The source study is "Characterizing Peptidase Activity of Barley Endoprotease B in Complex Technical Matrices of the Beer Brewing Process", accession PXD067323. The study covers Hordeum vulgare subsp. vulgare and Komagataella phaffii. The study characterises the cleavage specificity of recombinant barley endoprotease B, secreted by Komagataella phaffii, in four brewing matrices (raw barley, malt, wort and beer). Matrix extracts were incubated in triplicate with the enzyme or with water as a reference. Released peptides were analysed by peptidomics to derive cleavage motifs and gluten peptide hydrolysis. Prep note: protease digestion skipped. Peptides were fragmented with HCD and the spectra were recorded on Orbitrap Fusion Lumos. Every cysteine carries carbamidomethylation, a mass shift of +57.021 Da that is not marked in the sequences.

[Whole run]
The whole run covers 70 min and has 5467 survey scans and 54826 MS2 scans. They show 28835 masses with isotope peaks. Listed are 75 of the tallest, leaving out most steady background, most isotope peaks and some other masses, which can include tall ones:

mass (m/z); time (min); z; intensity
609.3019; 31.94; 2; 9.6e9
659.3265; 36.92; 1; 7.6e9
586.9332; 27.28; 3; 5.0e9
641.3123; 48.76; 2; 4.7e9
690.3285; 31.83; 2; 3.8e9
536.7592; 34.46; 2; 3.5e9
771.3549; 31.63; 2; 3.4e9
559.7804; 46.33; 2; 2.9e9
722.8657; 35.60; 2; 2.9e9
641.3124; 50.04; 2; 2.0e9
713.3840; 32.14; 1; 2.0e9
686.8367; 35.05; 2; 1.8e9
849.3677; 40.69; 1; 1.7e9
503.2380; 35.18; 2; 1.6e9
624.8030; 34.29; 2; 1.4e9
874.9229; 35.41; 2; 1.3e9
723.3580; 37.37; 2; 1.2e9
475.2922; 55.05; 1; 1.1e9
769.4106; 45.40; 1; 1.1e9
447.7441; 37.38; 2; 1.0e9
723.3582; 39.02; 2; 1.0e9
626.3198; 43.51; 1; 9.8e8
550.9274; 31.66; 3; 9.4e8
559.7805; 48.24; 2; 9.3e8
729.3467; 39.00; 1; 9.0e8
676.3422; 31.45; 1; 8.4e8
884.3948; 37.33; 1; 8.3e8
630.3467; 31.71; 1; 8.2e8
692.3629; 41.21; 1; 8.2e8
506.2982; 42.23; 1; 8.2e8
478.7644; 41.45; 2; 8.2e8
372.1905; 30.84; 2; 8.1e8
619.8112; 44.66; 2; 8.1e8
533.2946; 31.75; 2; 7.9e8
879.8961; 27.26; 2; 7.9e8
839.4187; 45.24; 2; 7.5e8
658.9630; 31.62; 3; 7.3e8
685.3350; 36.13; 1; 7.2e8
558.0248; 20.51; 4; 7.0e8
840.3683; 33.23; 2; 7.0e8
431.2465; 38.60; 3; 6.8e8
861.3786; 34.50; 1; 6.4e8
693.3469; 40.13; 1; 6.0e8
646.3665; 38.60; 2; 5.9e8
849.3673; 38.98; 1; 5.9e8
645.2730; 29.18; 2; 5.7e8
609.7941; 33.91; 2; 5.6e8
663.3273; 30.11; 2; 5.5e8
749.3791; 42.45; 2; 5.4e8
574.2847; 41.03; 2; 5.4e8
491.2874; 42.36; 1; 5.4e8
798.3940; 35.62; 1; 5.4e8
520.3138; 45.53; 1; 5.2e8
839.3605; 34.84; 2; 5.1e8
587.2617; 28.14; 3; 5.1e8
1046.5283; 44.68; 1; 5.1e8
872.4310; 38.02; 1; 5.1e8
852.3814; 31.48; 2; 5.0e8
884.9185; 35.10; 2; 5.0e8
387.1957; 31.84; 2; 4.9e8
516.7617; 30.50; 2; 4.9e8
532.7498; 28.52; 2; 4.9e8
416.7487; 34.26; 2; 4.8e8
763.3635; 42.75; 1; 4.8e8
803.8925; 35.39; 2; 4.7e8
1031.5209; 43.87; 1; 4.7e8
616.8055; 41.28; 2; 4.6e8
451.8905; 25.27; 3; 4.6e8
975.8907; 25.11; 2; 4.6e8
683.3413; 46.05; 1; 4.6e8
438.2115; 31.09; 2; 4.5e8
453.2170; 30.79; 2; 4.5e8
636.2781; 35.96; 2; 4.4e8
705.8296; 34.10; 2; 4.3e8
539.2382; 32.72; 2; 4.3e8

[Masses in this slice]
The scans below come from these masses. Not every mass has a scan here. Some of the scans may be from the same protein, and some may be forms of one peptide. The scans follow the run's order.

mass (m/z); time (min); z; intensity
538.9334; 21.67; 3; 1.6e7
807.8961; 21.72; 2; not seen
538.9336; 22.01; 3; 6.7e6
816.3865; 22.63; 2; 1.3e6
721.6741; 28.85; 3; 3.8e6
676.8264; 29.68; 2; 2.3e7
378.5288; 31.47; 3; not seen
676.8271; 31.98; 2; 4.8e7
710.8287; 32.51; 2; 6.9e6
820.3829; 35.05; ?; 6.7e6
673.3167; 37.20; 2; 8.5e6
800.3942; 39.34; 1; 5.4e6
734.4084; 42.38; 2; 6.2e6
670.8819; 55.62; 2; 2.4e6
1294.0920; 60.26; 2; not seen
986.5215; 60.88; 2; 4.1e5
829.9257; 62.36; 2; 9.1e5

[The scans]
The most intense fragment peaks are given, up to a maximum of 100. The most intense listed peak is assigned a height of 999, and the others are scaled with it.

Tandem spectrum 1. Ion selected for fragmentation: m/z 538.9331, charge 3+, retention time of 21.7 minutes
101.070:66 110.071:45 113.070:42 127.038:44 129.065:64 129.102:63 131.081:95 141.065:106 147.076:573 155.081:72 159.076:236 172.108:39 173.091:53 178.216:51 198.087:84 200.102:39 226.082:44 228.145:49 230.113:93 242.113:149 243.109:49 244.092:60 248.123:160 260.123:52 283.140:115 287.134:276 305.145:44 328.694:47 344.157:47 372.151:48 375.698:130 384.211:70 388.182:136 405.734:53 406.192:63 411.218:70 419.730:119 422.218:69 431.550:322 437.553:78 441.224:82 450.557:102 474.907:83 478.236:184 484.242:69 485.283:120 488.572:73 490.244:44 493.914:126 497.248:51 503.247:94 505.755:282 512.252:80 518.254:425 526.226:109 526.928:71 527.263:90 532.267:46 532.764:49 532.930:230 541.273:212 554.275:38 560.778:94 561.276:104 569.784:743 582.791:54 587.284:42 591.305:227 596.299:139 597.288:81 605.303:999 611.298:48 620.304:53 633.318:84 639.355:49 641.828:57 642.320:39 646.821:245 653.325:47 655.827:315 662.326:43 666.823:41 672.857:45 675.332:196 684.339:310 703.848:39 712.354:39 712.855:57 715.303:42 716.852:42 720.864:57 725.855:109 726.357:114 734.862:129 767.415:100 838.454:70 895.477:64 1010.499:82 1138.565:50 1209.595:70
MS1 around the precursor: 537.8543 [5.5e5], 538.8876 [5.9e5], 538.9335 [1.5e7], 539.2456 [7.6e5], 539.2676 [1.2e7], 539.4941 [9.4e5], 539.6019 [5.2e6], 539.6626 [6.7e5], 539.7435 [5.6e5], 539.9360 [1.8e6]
Likeliest peptide: ARKEPGQAGDAGATGTGA, 0.99
Protein: Predicted protein (F2CT65, Hordeum vulgare)
Matched peaks:
ion	m/z
immonium Q	101.070
y(2)-H2O	129.065
int(TG-CO)	131.081
int(TG-H2O)	141.065
y(2)	147.076
int(PG)	155.081
int(TG)	159.076
int(QA-CO)	172.108
int(AT)	173.091
int(QA)	200.102
b(2)	228.145
y(3)-H2O	230.113
int(TGT-H2O)	242.113
int(AGD)	244.092
y(3)	248.123
int(TGT)	260.123
int(PGQ)	283.140
y(4)-H2O	287.134
y(4)	305.145
int(QAGD)	372.151
b(7)-NH3(2+)	375.698
b(7)(2+)	384.211
y(5)-H2O	388.182
y(5)	406.192
b(8)-NH3(2+)	411.218
b(8)(2+)	419.730
b(4)	485.283
b(10)(2+)	505.755
int(PGQAGD)	526.226
b(11)-H2O(2+)	532.267
b(11)-NH3(2+)	532.764
precursor-H2O(3+)	532.930
b(11)(2+)	541.273
b(12)-H2O(2+)	560.778
b(12)-NH3(2+)	561.276
b(12)(2+)	569.784
y(8)-H2O	587.284
b(13)-H2O(2+)	596.299
b(13)(2+)	605.303
b(6)	639.355
b(14)-H2O(2+)	646.821
b(14)(2+)	655.827
b(15)-H2O(2+)	675.332
b(15)(2+)	684.339
b(16)-H2O(2+)	725.855
b(16)-H2O(2+) isotope	726.357
b(16)(2+)	734.862
b(7)	767.415
b(8)	838.454
b(9)	895.477
b(10)	1010.499
b(12)	1138.565
b(13)	1209.595

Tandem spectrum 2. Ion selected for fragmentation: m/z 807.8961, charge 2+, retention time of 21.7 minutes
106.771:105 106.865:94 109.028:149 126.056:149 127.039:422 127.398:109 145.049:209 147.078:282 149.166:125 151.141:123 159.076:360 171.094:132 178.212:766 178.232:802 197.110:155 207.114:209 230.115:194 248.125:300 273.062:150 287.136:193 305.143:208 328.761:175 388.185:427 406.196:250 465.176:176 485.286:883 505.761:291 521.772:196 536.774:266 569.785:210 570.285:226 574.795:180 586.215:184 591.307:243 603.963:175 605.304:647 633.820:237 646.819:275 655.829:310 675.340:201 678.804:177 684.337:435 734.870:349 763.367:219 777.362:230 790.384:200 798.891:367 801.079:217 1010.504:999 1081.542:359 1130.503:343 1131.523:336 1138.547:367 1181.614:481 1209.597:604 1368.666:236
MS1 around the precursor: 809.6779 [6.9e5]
Same neutral mass as scan 1, at another charge and at about the same time. Shared peaks include scan 1's b(13)(2+), b(14)(2+), b(15)(2+), b(16)(2+), y(2), y(3), y(4) and y(5).
Likeliest peptide: ARKEPGQAGDAGATGTGA, 0.99
Protein: Predicted protein (F2CT65, Hordeum vulgare)
Matched peaks:
ion	m/z
y(2)	147.078
int(TG)	159.076
y(3)-H2O	230.115
y(3)	248.125
y(4)-H2O	287.136
y(4)	305.143
y(5)-H2O	388.185
y(5)	406.196
b(4)	485.286
b(10)(2+)	505.761
b(12)(2+)	569.785
b(12)(2+) isotope	570.285
b(13)(2+)	605.304
b(14)-H2O(2+)	646.819
b(14)(2+)	655.829
b(15)-H2O(2+)	675.340
b(15)(2+)	684.337
b(16)(2+)	734.870
b(17)(2+)	763.367
precursor-H2O(2+)	798.891
b(10)	1010.504
b(11)	1081.542
y(14)	1130.503
b(12)	1138.547
b(13)	1209.597

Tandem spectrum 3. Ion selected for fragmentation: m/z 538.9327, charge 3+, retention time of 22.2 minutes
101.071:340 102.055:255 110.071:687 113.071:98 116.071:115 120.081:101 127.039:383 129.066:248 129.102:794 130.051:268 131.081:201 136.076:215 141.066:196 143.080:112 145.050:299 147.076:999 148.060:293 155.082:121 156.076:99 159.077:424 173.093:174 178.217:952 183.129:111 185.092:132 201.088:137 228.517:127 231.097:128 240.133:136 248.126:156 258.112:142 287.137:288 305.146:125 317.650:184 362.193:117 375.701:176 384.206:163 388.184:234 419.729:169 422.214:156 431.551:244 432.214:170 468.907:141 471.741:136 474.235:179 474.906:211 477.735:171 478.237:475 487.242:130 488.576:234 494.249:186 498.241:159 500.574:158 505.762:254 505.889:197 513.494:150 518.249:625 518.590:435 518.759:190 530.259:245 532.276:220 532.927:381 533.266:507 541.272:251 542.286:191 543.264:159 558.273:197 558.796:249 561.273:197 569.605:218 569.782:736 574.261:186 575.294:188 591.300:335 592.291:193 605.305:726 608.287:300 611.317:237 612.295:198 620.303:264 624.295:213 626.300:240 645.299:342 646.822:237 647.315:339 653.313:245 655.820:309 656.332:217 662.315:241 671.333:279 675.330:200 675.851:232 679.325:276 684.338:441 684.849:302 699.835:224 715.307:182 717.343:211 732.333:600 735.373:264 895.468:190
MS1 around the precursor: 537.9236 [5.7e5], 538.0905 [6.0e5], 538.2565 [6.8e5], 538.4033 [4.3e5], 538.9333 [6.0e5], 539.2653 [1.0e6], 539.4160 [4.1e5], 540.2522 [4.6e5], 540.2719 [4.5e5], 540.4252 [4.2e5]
The same precursor as scan 1. The peaks in common include scan 1's b(11)(2+), b(12)(2+), b(13)(2+), b(14)(2+), b(15)(2+), y(2), y(3) and y(4).
Likeliest peptide: ARKEPGQAGDAGATGTGA, 0.99
Protein: Predicted protein (F2CT65, Hordeum vulgare)
Matched peaks:
ion	m/z
immonium Q	101.071
immonium E	102.055
y(2)-H2O	129.066
y(2)	147.076
y(3)	248.126
y(4)-H2O	287.137
y(4)	305.146
b(7)-NH3(2+)	375.701
b(7)(2+)	384.206
y(5)-H2O	388.184
b(8)(2+)	419.729
b(10)(2+)	505.762
b(11)-H2O(2+)	532.276
precursor-H2O(3+)	532.927
precursor-NH3(3+)	533.266
b(11)(2+)	541.272
b(12)-NH3(2+)	561.273
b(12)(2+)	569.782
b(13)(2+)	605.305
b(14)-H2O(2+)	646.822
b(14)-NH3(2+)	647.315
b(14)(2+)	655.820
b(15)-H2O(2+)	675.330
b(15)(2+)	684.338
b(9)	895.468

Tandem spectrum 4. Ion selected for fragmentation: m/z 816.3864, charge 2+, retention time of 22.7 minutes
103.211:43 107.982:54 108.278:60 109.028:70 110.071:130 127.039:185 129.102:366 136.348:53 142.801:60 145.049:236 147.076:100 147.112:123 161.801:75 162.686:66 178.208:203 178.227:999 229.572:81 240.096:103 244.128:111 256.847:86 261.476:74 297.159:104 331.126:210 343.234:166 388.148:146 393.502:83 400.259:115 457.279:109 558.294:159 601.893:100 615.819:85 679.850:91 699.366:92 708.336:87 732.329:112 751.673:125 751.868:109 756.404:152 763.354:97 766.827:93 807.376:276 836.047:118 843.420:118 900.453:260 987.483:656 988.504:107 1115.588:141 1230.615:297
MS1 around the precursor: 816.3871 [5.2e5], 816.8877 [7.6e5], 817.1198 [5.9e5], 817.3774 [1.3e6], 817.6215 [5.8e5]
Likeliest peptide: [Acetyl]-SSGGADKSGSGGGGAGGPVK, 0.99
Protein: Predicted protein (LOC123426544, F2D7I5, Hordeum vulgare)
Matched peaks:
ion	m/z
y(1)-H2O	129.102
y(1)	147.112
int(DK)	244.128
b(4)	331.126
y(3)	343.234
y(4)	400.259
y(5)	457.279
y(14)(2+)	558.294
y(15)(2+)	615.819
y(9)	699.366
y(18)(2+)	708.336
b(8)	732.329
y(19)(2+)	751.868
y(10)	756.404
precursor-H2O(2+)	807.376
y(11)	843.420
y(12)	900.453
y(13)	987.483
y(14)	1115.588
y(15)	1230.615

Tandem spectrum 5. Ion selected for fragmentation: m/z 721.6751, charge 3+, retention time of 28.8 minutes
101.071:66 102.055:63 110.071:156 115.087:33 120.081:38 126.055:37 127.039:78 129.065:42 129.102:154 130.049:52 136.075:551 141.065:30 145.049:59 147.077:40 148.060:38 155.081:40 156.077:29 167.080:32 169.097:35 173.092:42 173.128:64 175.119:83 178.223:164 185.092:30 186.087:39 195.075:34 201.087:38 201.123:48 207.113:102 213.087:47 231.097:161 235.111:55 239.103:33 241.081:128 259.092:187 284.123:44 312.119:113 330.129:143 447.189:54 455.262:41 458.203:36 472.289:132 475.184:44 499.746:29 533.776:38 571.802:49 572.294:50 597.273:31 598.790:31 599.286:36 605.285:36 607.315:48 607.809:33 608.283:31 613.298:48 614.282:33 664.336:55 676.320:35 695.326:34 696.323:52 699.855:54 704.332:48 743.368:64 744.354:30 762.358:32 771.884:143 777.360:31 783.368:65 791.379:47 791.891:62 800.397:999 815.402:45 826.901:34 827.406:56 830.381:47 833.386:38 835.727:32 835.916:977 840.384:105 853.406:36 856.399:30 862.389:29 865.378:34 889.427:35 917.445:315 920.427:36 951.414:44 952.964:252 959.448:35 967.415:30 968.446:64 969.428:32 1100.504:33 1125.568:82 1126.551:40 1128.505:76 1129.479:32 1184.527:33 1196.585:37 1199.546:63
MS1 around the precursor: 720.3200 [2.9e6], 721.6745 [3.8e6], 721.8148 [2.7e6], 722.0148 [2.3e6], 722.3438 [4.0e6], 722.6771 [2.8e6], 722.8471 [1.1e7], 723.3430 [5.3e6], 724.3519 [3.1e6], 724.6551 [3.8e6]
Likeliest peptide: EEAYAGGSANAPRGGSSEPTVR, 0.99
Protein: Predicted protein (LOC123448744, F2DIC8, Hordeum vulgare)
Matched peaks:
ion	m/z
int(AG-CO)	101.071
a(1)	102.055
int(AG)	129.065
immonium Y	136.075
int(AP)	169.097
int(EA-CO)	173.092
int(TV-CO)	173.128
y(1)	175.119
int(AN)	186.087
int(EA)	201.087
int(TV)	201.123
a(2)	231.097
b(2)-H2O	241.081
b(2)	259.092
b(3)-H2O	312.119
b(3)	330.129
y(4)-NH3	455.262
y(4)	472.289
b(4)-H2O	475.184
y(11)(2+)	571.802
y(12)(2+)	607.315
y(13)(2+)	664.336
y(14)(2+)	699.855
y(15)(2+)	743.368
y(16)(2+)	771.884
y(17)-H2O(2+)	791.379
y(17)-NH3(2+)	791.891
y(17)(2+)	800.397
y(8)-NH3	815.402
y(18)-H2O(2+)	826.901
y(18)-NH3(2+)	827.406
y(18)(2+)	835.916
y(9)	889.427
y(19)(2+)	917.445
y(20)(2+)	952.964
y(11)-NH3	1125.568
y(12)-NH3	1196.585

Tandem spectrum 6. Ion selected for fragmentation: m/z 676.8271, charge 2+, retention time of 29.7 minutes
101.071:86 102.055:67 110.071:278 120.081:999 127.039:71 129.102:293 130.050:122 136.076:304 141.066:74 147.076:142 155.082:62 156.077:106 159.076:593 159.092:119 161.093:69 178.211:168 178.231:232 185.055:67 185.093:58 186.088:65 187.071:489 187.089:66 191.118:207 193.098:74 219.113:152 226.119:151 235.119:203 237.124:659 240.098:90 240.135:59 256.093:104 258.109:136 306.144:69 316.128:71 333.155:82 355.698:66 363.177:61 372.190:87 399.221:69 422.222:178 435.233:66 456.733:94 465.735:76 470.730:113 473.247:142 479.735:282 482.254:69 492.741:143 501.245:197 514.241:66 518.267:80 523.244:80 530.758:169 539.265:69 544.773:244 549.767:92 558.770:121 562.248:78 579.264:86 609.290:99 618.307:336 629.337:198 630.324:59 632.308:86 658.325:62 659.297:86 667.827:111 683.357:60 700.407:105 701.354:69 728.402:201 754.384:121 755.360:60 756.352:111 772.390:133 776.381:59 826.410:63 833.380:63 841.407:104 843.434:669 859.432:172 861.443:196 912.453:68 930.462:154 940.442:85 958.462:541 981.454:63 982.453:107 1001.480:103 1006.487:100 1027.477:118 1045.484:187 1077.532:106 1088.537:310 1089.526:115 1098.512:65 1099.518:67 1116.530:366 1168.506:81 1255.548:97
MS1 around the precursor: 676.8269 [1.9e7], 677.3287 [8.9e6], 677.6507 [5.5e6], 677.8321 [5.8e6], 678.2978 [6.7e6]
Likeliest peptide: DAASRKVDDSAFA, 0.99
Protein: Predicted protein (F2CT65, Hordeum vulgare)
Matched peaks:
ion	m/z
immonium F	120.081
a(2)	159.076
b(2)	187.071
y(2)-H2O	219.113
y(2)	237.124
b(3)-H2O	240.098
b(3)	258.109
int(SAF)	306.144
b(7)-H2O(2+)	355.698
b(8)(2+)	422.222
b(9)-H2O(2+)	470.730
a(5)	473.247
b(9)(2+)	479.735
b(5)	501.245
b(10)-H2O(2+)	514.241
b(10)(2+)	523.244
y(10)-H2O(2+)	539.265
b(11)-H2O(2+)	549.767
b(11)(2+)	558.770
b(6)	629.337
b(12)(2+)	632.308
precursor-H2O(2+)	667.827
a(7)	700.407
b(7)	728.402
b(8)-NH3	826.410
b(8)	843.434
a(9)	930.462
b(9)-H2O	940.442
b(9)	958.462
b(10)-H2O	1027.477
b(10)	1045.484
y(10)-H2O	1077.532
a(11)	1088.537
b(11)-H2O	1098.512
b(11)-NH3	1099.518
b(11)	1116.530

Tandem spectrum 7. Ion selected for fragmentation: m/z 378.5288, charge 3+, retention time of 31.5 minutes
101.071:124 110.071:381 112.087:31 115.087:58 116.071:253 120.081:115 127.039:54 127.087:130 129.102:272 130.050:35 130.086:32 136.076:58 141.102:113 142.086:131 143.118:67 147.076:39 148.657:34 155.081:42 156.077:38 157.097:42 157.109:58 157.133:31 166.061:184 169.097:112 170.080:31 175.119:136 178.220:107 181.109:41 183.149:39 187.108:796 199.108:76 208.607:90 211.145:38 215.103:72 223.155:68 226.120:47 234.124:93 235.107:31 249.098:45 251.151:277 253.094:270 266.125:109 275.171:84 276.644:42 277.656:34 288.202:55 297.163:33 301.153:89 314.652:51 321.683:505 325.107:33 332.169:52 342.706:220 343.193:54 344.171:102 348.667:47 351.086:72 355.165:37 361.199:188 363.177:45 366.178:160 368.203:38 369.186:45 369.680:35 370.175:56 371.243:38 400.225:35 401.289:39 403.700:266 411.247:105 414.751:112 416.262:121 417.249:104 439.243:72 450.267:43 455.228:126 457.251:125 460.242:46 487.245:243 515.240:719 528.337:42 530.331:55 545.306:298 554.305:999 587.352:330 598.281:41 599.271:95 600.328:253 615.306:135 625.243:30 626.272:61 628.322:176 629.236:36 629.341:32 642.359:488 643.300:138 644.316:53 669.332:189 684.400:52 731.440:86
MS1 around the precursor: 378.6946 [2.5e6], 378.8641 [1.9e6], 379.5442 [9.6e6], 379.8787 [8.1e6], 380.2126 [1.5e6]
Likeliest peptide: DVIHDPGRGAP, 0.99
Protein: Predicted protein (F2CT73, Hordeum vulgare)
Matched peaks:
ion	m/z
immonium H	110.071
immonium R-NH3	112.087
y(1)	116.071
y(2)-H2O	169.097
y(2)	187.108
b(2)	215.103
y(3)-H2O	226.120
y(6)(2+)	277.656
int(IHD)	366.178
int(PGRG)	368.203
y(8)(2+)	403.700
int(PGRGA)	439.243
y(5)	457.251
y(9)(2+)	460.242
y(6)	554.305
y(7)	669.332

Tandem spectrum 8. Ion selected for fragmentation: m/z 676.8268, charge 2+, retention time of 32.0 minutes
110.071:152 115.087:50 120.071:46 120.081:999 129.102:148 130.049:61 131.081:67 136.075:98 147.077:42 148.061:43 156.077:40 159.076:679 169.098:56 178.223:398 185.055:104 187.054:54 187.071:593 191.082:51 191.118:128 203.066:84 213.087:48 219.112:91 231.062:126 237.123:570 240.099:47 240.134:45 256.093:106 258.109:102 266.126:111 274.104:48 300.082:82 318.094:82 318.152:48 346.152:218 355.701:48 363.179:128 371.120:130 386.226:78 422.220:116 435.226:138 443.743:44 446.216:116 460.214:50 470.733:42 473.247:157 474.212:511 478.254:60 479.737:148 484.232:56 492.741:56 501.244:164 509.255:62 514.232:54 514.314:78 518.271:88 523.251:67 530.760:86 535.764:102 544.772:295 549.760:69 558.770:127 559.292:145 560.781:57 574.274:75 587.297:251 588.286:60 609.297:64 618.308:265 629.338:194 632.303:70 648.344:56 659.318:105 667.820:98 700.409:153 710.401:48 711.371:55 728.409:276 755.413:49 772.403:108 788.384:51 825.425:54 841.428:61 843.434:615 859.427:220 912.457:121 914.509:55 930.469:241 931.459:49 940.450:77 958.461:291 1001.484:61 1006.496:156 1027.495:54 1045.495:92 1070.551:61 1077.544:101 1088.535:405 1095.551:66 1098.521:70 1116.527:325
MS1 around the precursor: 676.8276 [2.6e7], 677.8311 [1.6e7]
Same precursor as scan 6, but 2 min later. The peaks in common include that scan's b(9), b(9)(2+), b(10), b(10)(2+), b(11), b(11)(2+), b(12)(2+) and y(2).
Likeliest peptide: DAASRKVDDSAFA, 0.99
Protein: Predicted protein (F2CT65, Hordeum vulgare)
Matched peaks:
ion	m/z
immonium F	120.081
a(2)	159.076
int(DS-H2O)	185.055
b(2)	187.071
int(DS)	203.066
y(2)-H2O	219.112
int(DD)	231.062
y(2)	237.123
b(3)-H2O	240.099
int(DSA-H2O)	256.093
b(3)	258.109
int(DSA)	274.104
int(DDS-H2O)	300.082
int(DDS)	318.094
b(7)-H2O(2+)	355.701
b(8)(2+)	422.220
b(9)-H2O(2+)	470.733
a(5)	473.247
b(9)(2+)	479.737
b(5)	501.244
b(10)(2+)	523.251
b(11)-H2O(2+)	549.760
b(11)(2+)	558.770
b(6)	629.338
b(12)(2+)	632.303
precursor-H2O(2+)	667.820
a(7)	700.409
b(7)-H2O	710.401
b(7)	728.409
b(8)-H2O	825.425
b(8)	843.434
a(9)	930.469
b(9)-H2O	940.450
b(9)	958.461
b(10)	1045.495
y(10)-H2O	1077.544
a(11)	1088.535
y(10)	1095.551
b(11)-H2O	1098.521
b(11)	1116.527

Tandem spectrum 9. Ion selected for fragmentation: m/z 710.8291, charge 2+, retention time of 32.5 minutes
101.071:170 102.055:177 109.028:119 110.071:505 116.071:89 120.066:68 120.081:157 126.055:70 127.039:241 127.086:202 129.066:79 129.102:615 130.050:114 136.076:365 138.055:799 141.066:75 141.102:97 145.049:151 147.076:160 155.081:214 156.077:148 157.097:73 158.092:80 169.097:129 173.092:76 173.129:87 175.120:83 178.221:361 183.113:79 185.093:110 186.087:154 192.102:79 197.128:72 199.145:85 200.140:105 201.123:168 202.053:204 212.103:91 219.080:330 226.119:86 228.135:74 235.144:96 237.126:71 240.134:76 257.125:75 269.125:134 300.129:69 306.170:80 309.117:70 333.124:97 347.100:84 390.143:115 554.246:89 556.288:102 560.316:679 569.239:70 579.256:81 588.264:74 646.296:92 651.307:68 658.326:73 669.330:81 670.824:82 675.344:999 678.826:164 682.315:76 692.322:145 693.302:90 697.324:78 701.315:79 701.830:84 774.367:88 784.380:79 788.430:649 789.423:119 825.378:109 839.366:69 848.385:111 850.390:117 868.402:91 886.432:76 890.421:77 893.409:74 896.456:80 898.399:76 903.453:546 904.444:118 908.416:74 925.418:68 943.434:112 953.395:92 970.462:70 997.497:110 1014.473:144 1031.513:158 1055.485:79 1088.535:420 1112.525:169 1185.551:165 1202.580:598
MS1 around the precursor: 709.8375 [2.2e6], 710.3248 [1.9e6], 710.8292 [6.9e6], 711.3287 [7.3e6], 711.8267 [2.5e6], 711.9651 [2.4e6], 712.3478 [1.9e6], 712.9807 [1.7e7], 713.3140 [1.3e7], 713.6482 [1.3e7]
Likeliest peptide: AM[Oxidation]NGQDLDGRNIT, 0.99
Protein: RRM domain-containing protein (LOC123447032, A0A8I6XL95, Hordeum vulgare)
Matched peaks:
ion	m/z
immonium Q	101.071
y(1)-H2O	102.055
y(1)	120.066
b(2)-CH4SO	155.081
b(2)	219.080
b(3)-CH4SO	269.125
int(NGQ)	300.129
b(3)	333.124
b(4)	390.143
y(5)	560.316
b(12)(2+)	651.307
y(6)	675.344
precursor-CH4SO(2+)	678.826
b(7)-CH4SO	682.315
precursor-H2O(2+)	701.830
y(7)	788.430
y(8)-NH3	886.432
y(8)	903.453
y(9)	1031.513
y(10)	1088.535
y(11)-NH3	1185.551
y(11)	1202.580

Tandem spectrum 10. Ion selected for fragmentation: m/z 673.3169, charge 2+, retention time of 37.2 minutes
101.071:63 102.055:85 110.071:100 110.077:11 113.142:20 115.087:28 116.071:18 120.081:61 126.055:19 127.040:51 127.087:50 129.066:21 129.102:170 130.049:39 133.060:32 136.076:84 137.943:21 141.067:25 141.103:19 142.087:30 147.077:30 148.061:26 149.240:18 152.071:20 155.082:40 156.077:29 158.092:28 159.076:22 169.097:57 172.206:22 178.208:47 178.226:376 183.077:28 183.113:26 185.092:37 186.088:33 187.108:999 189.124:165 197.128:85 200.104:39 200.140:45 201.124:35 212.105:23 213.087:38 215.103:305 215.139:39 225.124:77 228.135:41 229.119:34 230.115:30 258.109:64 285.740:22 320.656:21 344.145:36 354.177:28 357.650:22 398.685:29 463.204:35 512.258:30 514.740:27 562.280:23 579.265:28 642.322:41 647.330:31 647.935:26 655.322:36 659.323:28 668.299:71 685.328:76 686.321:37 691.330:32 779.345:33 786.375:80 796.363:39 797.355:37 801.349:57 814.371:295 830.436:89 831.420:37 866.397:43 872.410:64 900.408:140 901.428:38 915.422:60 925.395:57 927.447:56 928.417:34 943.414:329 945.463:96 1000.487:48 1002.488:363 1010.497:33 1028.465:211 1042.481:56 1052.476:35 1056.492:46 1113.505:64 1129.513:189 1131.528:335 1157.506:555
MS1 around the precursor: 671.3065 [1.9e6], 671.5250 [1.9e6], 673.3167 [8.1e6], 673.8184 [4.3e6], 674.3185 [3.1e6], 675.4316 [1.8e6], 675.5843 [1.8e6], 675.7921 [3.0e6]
Likeliest peptide: DVEGDREVQELG, 0.99
Protein: Predicted protein (LOC123440681, F2E5X4, Hordeum vulgare)
Matched peaks:
ion	m/z
immonium Q	101.071
immonium E	102.055
a(2)	187.108
y(2)	189.124
int(VQ-CO)	200.140
int(VE-CO)	201.124
b(2)	215.103
int(VQ)	228.135
int(VE)	229.119
int(QE-CO)	230.115
int(QE)	258.109
b(3)	344.145
b(9)(2+)	514.740
b(10)(2+)	579.265
y(7)	830.436
a(8)	872.410
b(8)	900.408
y(8)-H2O	927.447
y(8)	945.463
y(9)	1002.488
b(9)	1028.465
a(10)	1129.513
y(10)	1131.528
b(10)	1157.506

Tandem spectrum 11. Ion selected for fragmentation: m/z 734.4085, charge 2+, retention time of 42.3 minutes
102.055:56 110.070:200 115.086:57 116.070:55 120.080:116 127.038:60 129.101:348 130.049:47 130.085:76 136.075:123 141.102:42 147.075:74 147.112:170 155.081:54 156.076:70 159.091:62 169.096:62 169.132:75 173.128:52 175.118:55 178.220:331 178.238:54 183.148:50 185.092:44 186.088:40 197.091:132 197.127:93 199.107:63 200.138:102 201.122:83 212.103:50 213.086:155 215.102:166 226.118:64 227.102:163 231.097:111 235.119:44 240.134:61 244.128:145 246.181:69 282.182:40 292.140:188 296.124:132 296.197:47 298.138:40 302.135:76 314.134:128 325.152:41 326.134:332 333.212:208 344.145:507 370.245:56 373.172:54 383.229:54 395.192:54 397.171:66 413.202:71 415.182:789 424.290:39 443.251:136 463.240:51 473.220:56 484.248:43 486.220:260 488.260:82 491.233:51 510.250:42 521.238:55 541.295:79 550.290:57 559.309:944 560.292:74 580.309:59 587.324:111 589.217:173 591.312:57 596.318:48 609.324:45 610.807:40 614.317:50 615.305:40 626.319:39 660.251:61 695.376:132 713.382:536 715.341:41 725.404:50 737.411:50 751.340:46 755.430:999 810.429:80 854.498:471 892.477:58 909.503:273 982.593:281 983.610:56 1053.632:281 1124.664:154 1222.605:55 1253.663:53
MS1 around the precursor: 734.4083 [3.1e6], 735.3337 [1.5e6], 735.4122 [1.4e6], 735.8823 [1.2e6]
Likeliest peptide: [Acetyl]-ATEAAKVPVPESVK, 0.99
Protein: Predicted protein (F2E0C0, Hordeum vulgare)
Matched peaks:
ion	m/z
immonium E	102.055
y(1)-H2O	129.101
y(1)-NH3	130.085
y(1)	147.112
int(VP-CO)	169.132
b(2)-H2O	197.091
int(VP)	197.127
int(PE-CO)	199.107
int(AK)	200.138
int(TE-H2O)	213.086
b(2)	215.102
int(PE)	227.102
int(TE)	231.097
y(2)	246.181
int(PES-H2O)	296.124
int(VPV)	296.197
int(TEA)	302.135
int(PES)	314.134
b(3)-H2O	326.134
y(3)	333.212
b(3)	344.145
int(AAKV)	370.245
int(TEAA)	373.172
b(4)-H2O	397.171
int(VPES)	413.202
b(4)	415.182
int(KVPV)	424.290
b(5)	486.220
y(5)-H2O	541.295
y(5)	559.309
int(PVPESV)	609.324
b(6)	614.317
b(7)-H2O	695.376
b(7)	713.382
precursor-H2O(2+)	725.404
y(7)-H2O	737.411
y(7)	755.430
b(8)	810.429
y(8)	854.498
b(9)-NH3	892.477
b(9)	909.503
y(9)	982.593
y(10)	1053.632
y(11)	1124.664

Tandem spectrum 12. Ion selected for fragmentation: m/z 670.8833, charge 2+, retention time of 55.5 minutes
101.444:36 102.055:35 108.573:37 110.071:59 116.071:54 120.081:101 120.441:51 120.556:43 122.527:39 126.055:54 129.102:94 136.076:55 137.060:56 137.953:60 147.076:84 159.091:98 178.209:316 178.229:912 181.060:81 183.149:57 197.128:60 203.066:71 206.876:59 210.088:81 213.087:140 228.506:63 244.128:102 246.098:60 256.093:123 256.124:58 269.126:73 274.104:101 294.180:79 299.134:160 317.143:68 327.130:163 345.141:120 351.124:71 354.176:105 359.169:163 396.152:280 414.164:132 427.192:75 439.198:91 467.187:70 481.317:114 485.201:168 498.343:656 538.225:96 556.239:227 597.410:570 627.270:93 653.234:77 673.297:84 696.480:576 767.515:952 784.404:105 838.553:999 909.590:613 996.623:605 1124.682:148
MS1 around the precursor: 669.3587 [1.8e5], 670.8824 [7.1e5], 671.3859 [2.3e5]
Likeliest peptide: ESGASAAAVVPRLL, 0.99
Protein: Cyanate hydratase (CYN, A0A8I7B0V1, Hordeum vulgare)
Matched peaks:
ion	m/z
a(1)	102.055
int(VP)	197.128
b(3)-H2O	256.093
b(3)	274.104
a(4)	317.143
b(4)-H2O	327.130
b(4)	345.141
b(5)-H2O	414.164
y(4)-NH3	481.317
b(6)-H2O	485.201
y(4)	498.343
b(7)-H2O	556.239
y(5)	597.410
b(8)-H2O	627.270
y(6)	696.480
y(7)	767.515
y(8)	838.553
y(9)	909.590
y(10)	996.623
y(12)	1124.682

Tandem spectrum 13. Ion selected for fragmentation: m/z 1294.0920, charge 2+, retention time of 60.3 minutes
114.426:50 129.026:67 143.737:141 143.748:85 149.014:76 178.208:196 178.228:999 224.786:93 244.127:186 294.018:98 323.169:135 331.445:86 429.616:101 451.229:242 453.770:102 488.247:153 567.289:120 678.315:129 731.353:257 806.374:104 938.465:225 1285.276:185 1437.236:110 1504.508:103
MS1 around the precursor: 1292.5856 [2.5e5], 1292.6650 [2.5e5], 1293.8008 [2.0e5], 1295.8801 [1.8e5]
Likeliest peptide: none found

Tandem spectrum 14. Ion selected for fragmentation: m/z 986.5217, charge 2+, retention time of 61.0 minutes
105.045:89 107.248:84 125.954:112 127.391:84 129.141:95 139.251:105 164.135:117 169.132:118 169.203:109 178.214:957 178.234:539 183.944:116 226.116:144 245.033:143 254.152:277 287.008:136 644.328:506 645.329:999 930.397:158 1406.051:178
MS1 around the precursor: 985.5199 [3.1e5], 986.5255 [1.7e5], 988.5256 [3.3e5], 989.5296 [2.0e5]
Likeliest peptide: no peptide assigned

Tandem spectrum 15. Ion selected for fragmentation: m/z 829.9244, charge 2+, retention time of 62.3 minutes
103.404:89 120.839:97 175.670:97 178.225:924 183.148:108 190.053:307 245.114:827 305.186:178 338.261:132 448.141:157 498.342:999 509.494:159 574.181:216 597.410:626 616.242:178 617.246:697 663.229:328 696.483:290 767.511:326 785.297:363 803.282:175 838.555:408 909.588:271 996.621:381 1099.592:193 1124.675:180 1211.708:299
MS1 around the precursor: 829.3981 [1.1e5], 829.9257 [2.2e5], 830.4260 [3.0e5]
Relative to scan 12, the neutral mass is about 318.08 Da heavier. The peaks in common include that scan's y(4), y(5), y(6), y(7), y(8), y(9), y(10) and y(12). Moved by the same mass: that scan's b(4) to 663.229 (b(6) here).
Likeliest peptide: [Acetyl]-M[Oxidation]EESGASAAAVVPRLL, 0.99
Protein: Cyanate hydratase (CYN, A0A8I7B0V1, Hordeum vulgare)
Matched peaks:
ion	m/z
b(1)	190.053
b(3)	448.141
y(4)	498.342
b(5)-H2O	574.181
y(5)	597.410
b(6)	663.229
y(6)	696.483
y(7)	767.511
b(8)-H2O	803.282
y(8)	838.555
y(9)	909.588
y(10)	996.621
y(12)	1124.675
y(13)	1211.708

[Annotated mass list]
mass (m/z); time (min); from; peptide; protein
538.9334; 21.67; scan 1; ARKEPGQAGDAGATGTGA; Predicted protein (F2CT65)
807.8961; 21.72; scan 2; ARKEPGQAGDAGATGTGA; Predicted protein (F2CT65)
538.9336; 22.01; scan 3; ARKEPGQAGDAGATGTGA; Predicted protein (F2CT65)
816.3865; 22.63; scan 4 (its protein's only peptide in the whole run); [Acetyl]-SSGGADKSGSGGGGAGGPVK; Predicted protein (F2D7I5) (rests on one peptide)
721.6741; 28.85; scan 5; EEAYAGGSANAPRGGSSEPTVR; Predicted protein (F2DIC8)
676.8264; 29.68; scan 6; DAASRKVDDSAFA; Predicted protein (F2CT65)
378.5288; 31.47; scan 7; DVIHDPGRGAP; Predicted protein (F2CT73)
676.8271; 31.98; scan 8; DAASRKVDDSAFA; Predicted protein (F2CT65)
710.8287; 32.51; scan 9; AM[Oxidation]NGQDLDGRNIT; RRM domain-containing protein (A0A8I6XL95)
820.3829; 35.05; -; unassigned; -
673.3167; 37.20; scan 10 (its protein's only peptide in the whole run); DVEGDREVQELG; Predicted protein (F2E5X4) (rests on one peptide)
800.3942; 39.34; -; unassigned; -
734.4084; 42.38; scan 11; [Acetyl]-ATEAAKVPVPESVK; Predicted protein (F2E0C0)
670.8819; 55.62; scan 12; ESGASAAAVVPRLL; CYN
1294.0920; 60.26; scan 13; unassigned; -
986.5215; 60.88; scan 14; unassigned; -
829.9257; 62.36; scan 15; [Acetyl]-M[Oxidation]EESGASAAAVVPRLL; CYN

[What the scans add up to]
- Scans 1, 2, 3, 6 and 8: 2 peptides of Predicted protein (F2CT65, Hordeum vulgare). These scans cover residues 52-82 of its 82 residues.
- Scans 12 and 15: 2 peptides of Cyanate hydratase (CYN, A0A8I7B0V1, Hordeum vulgare). These scans cover residues 1-16 of its 167 residues.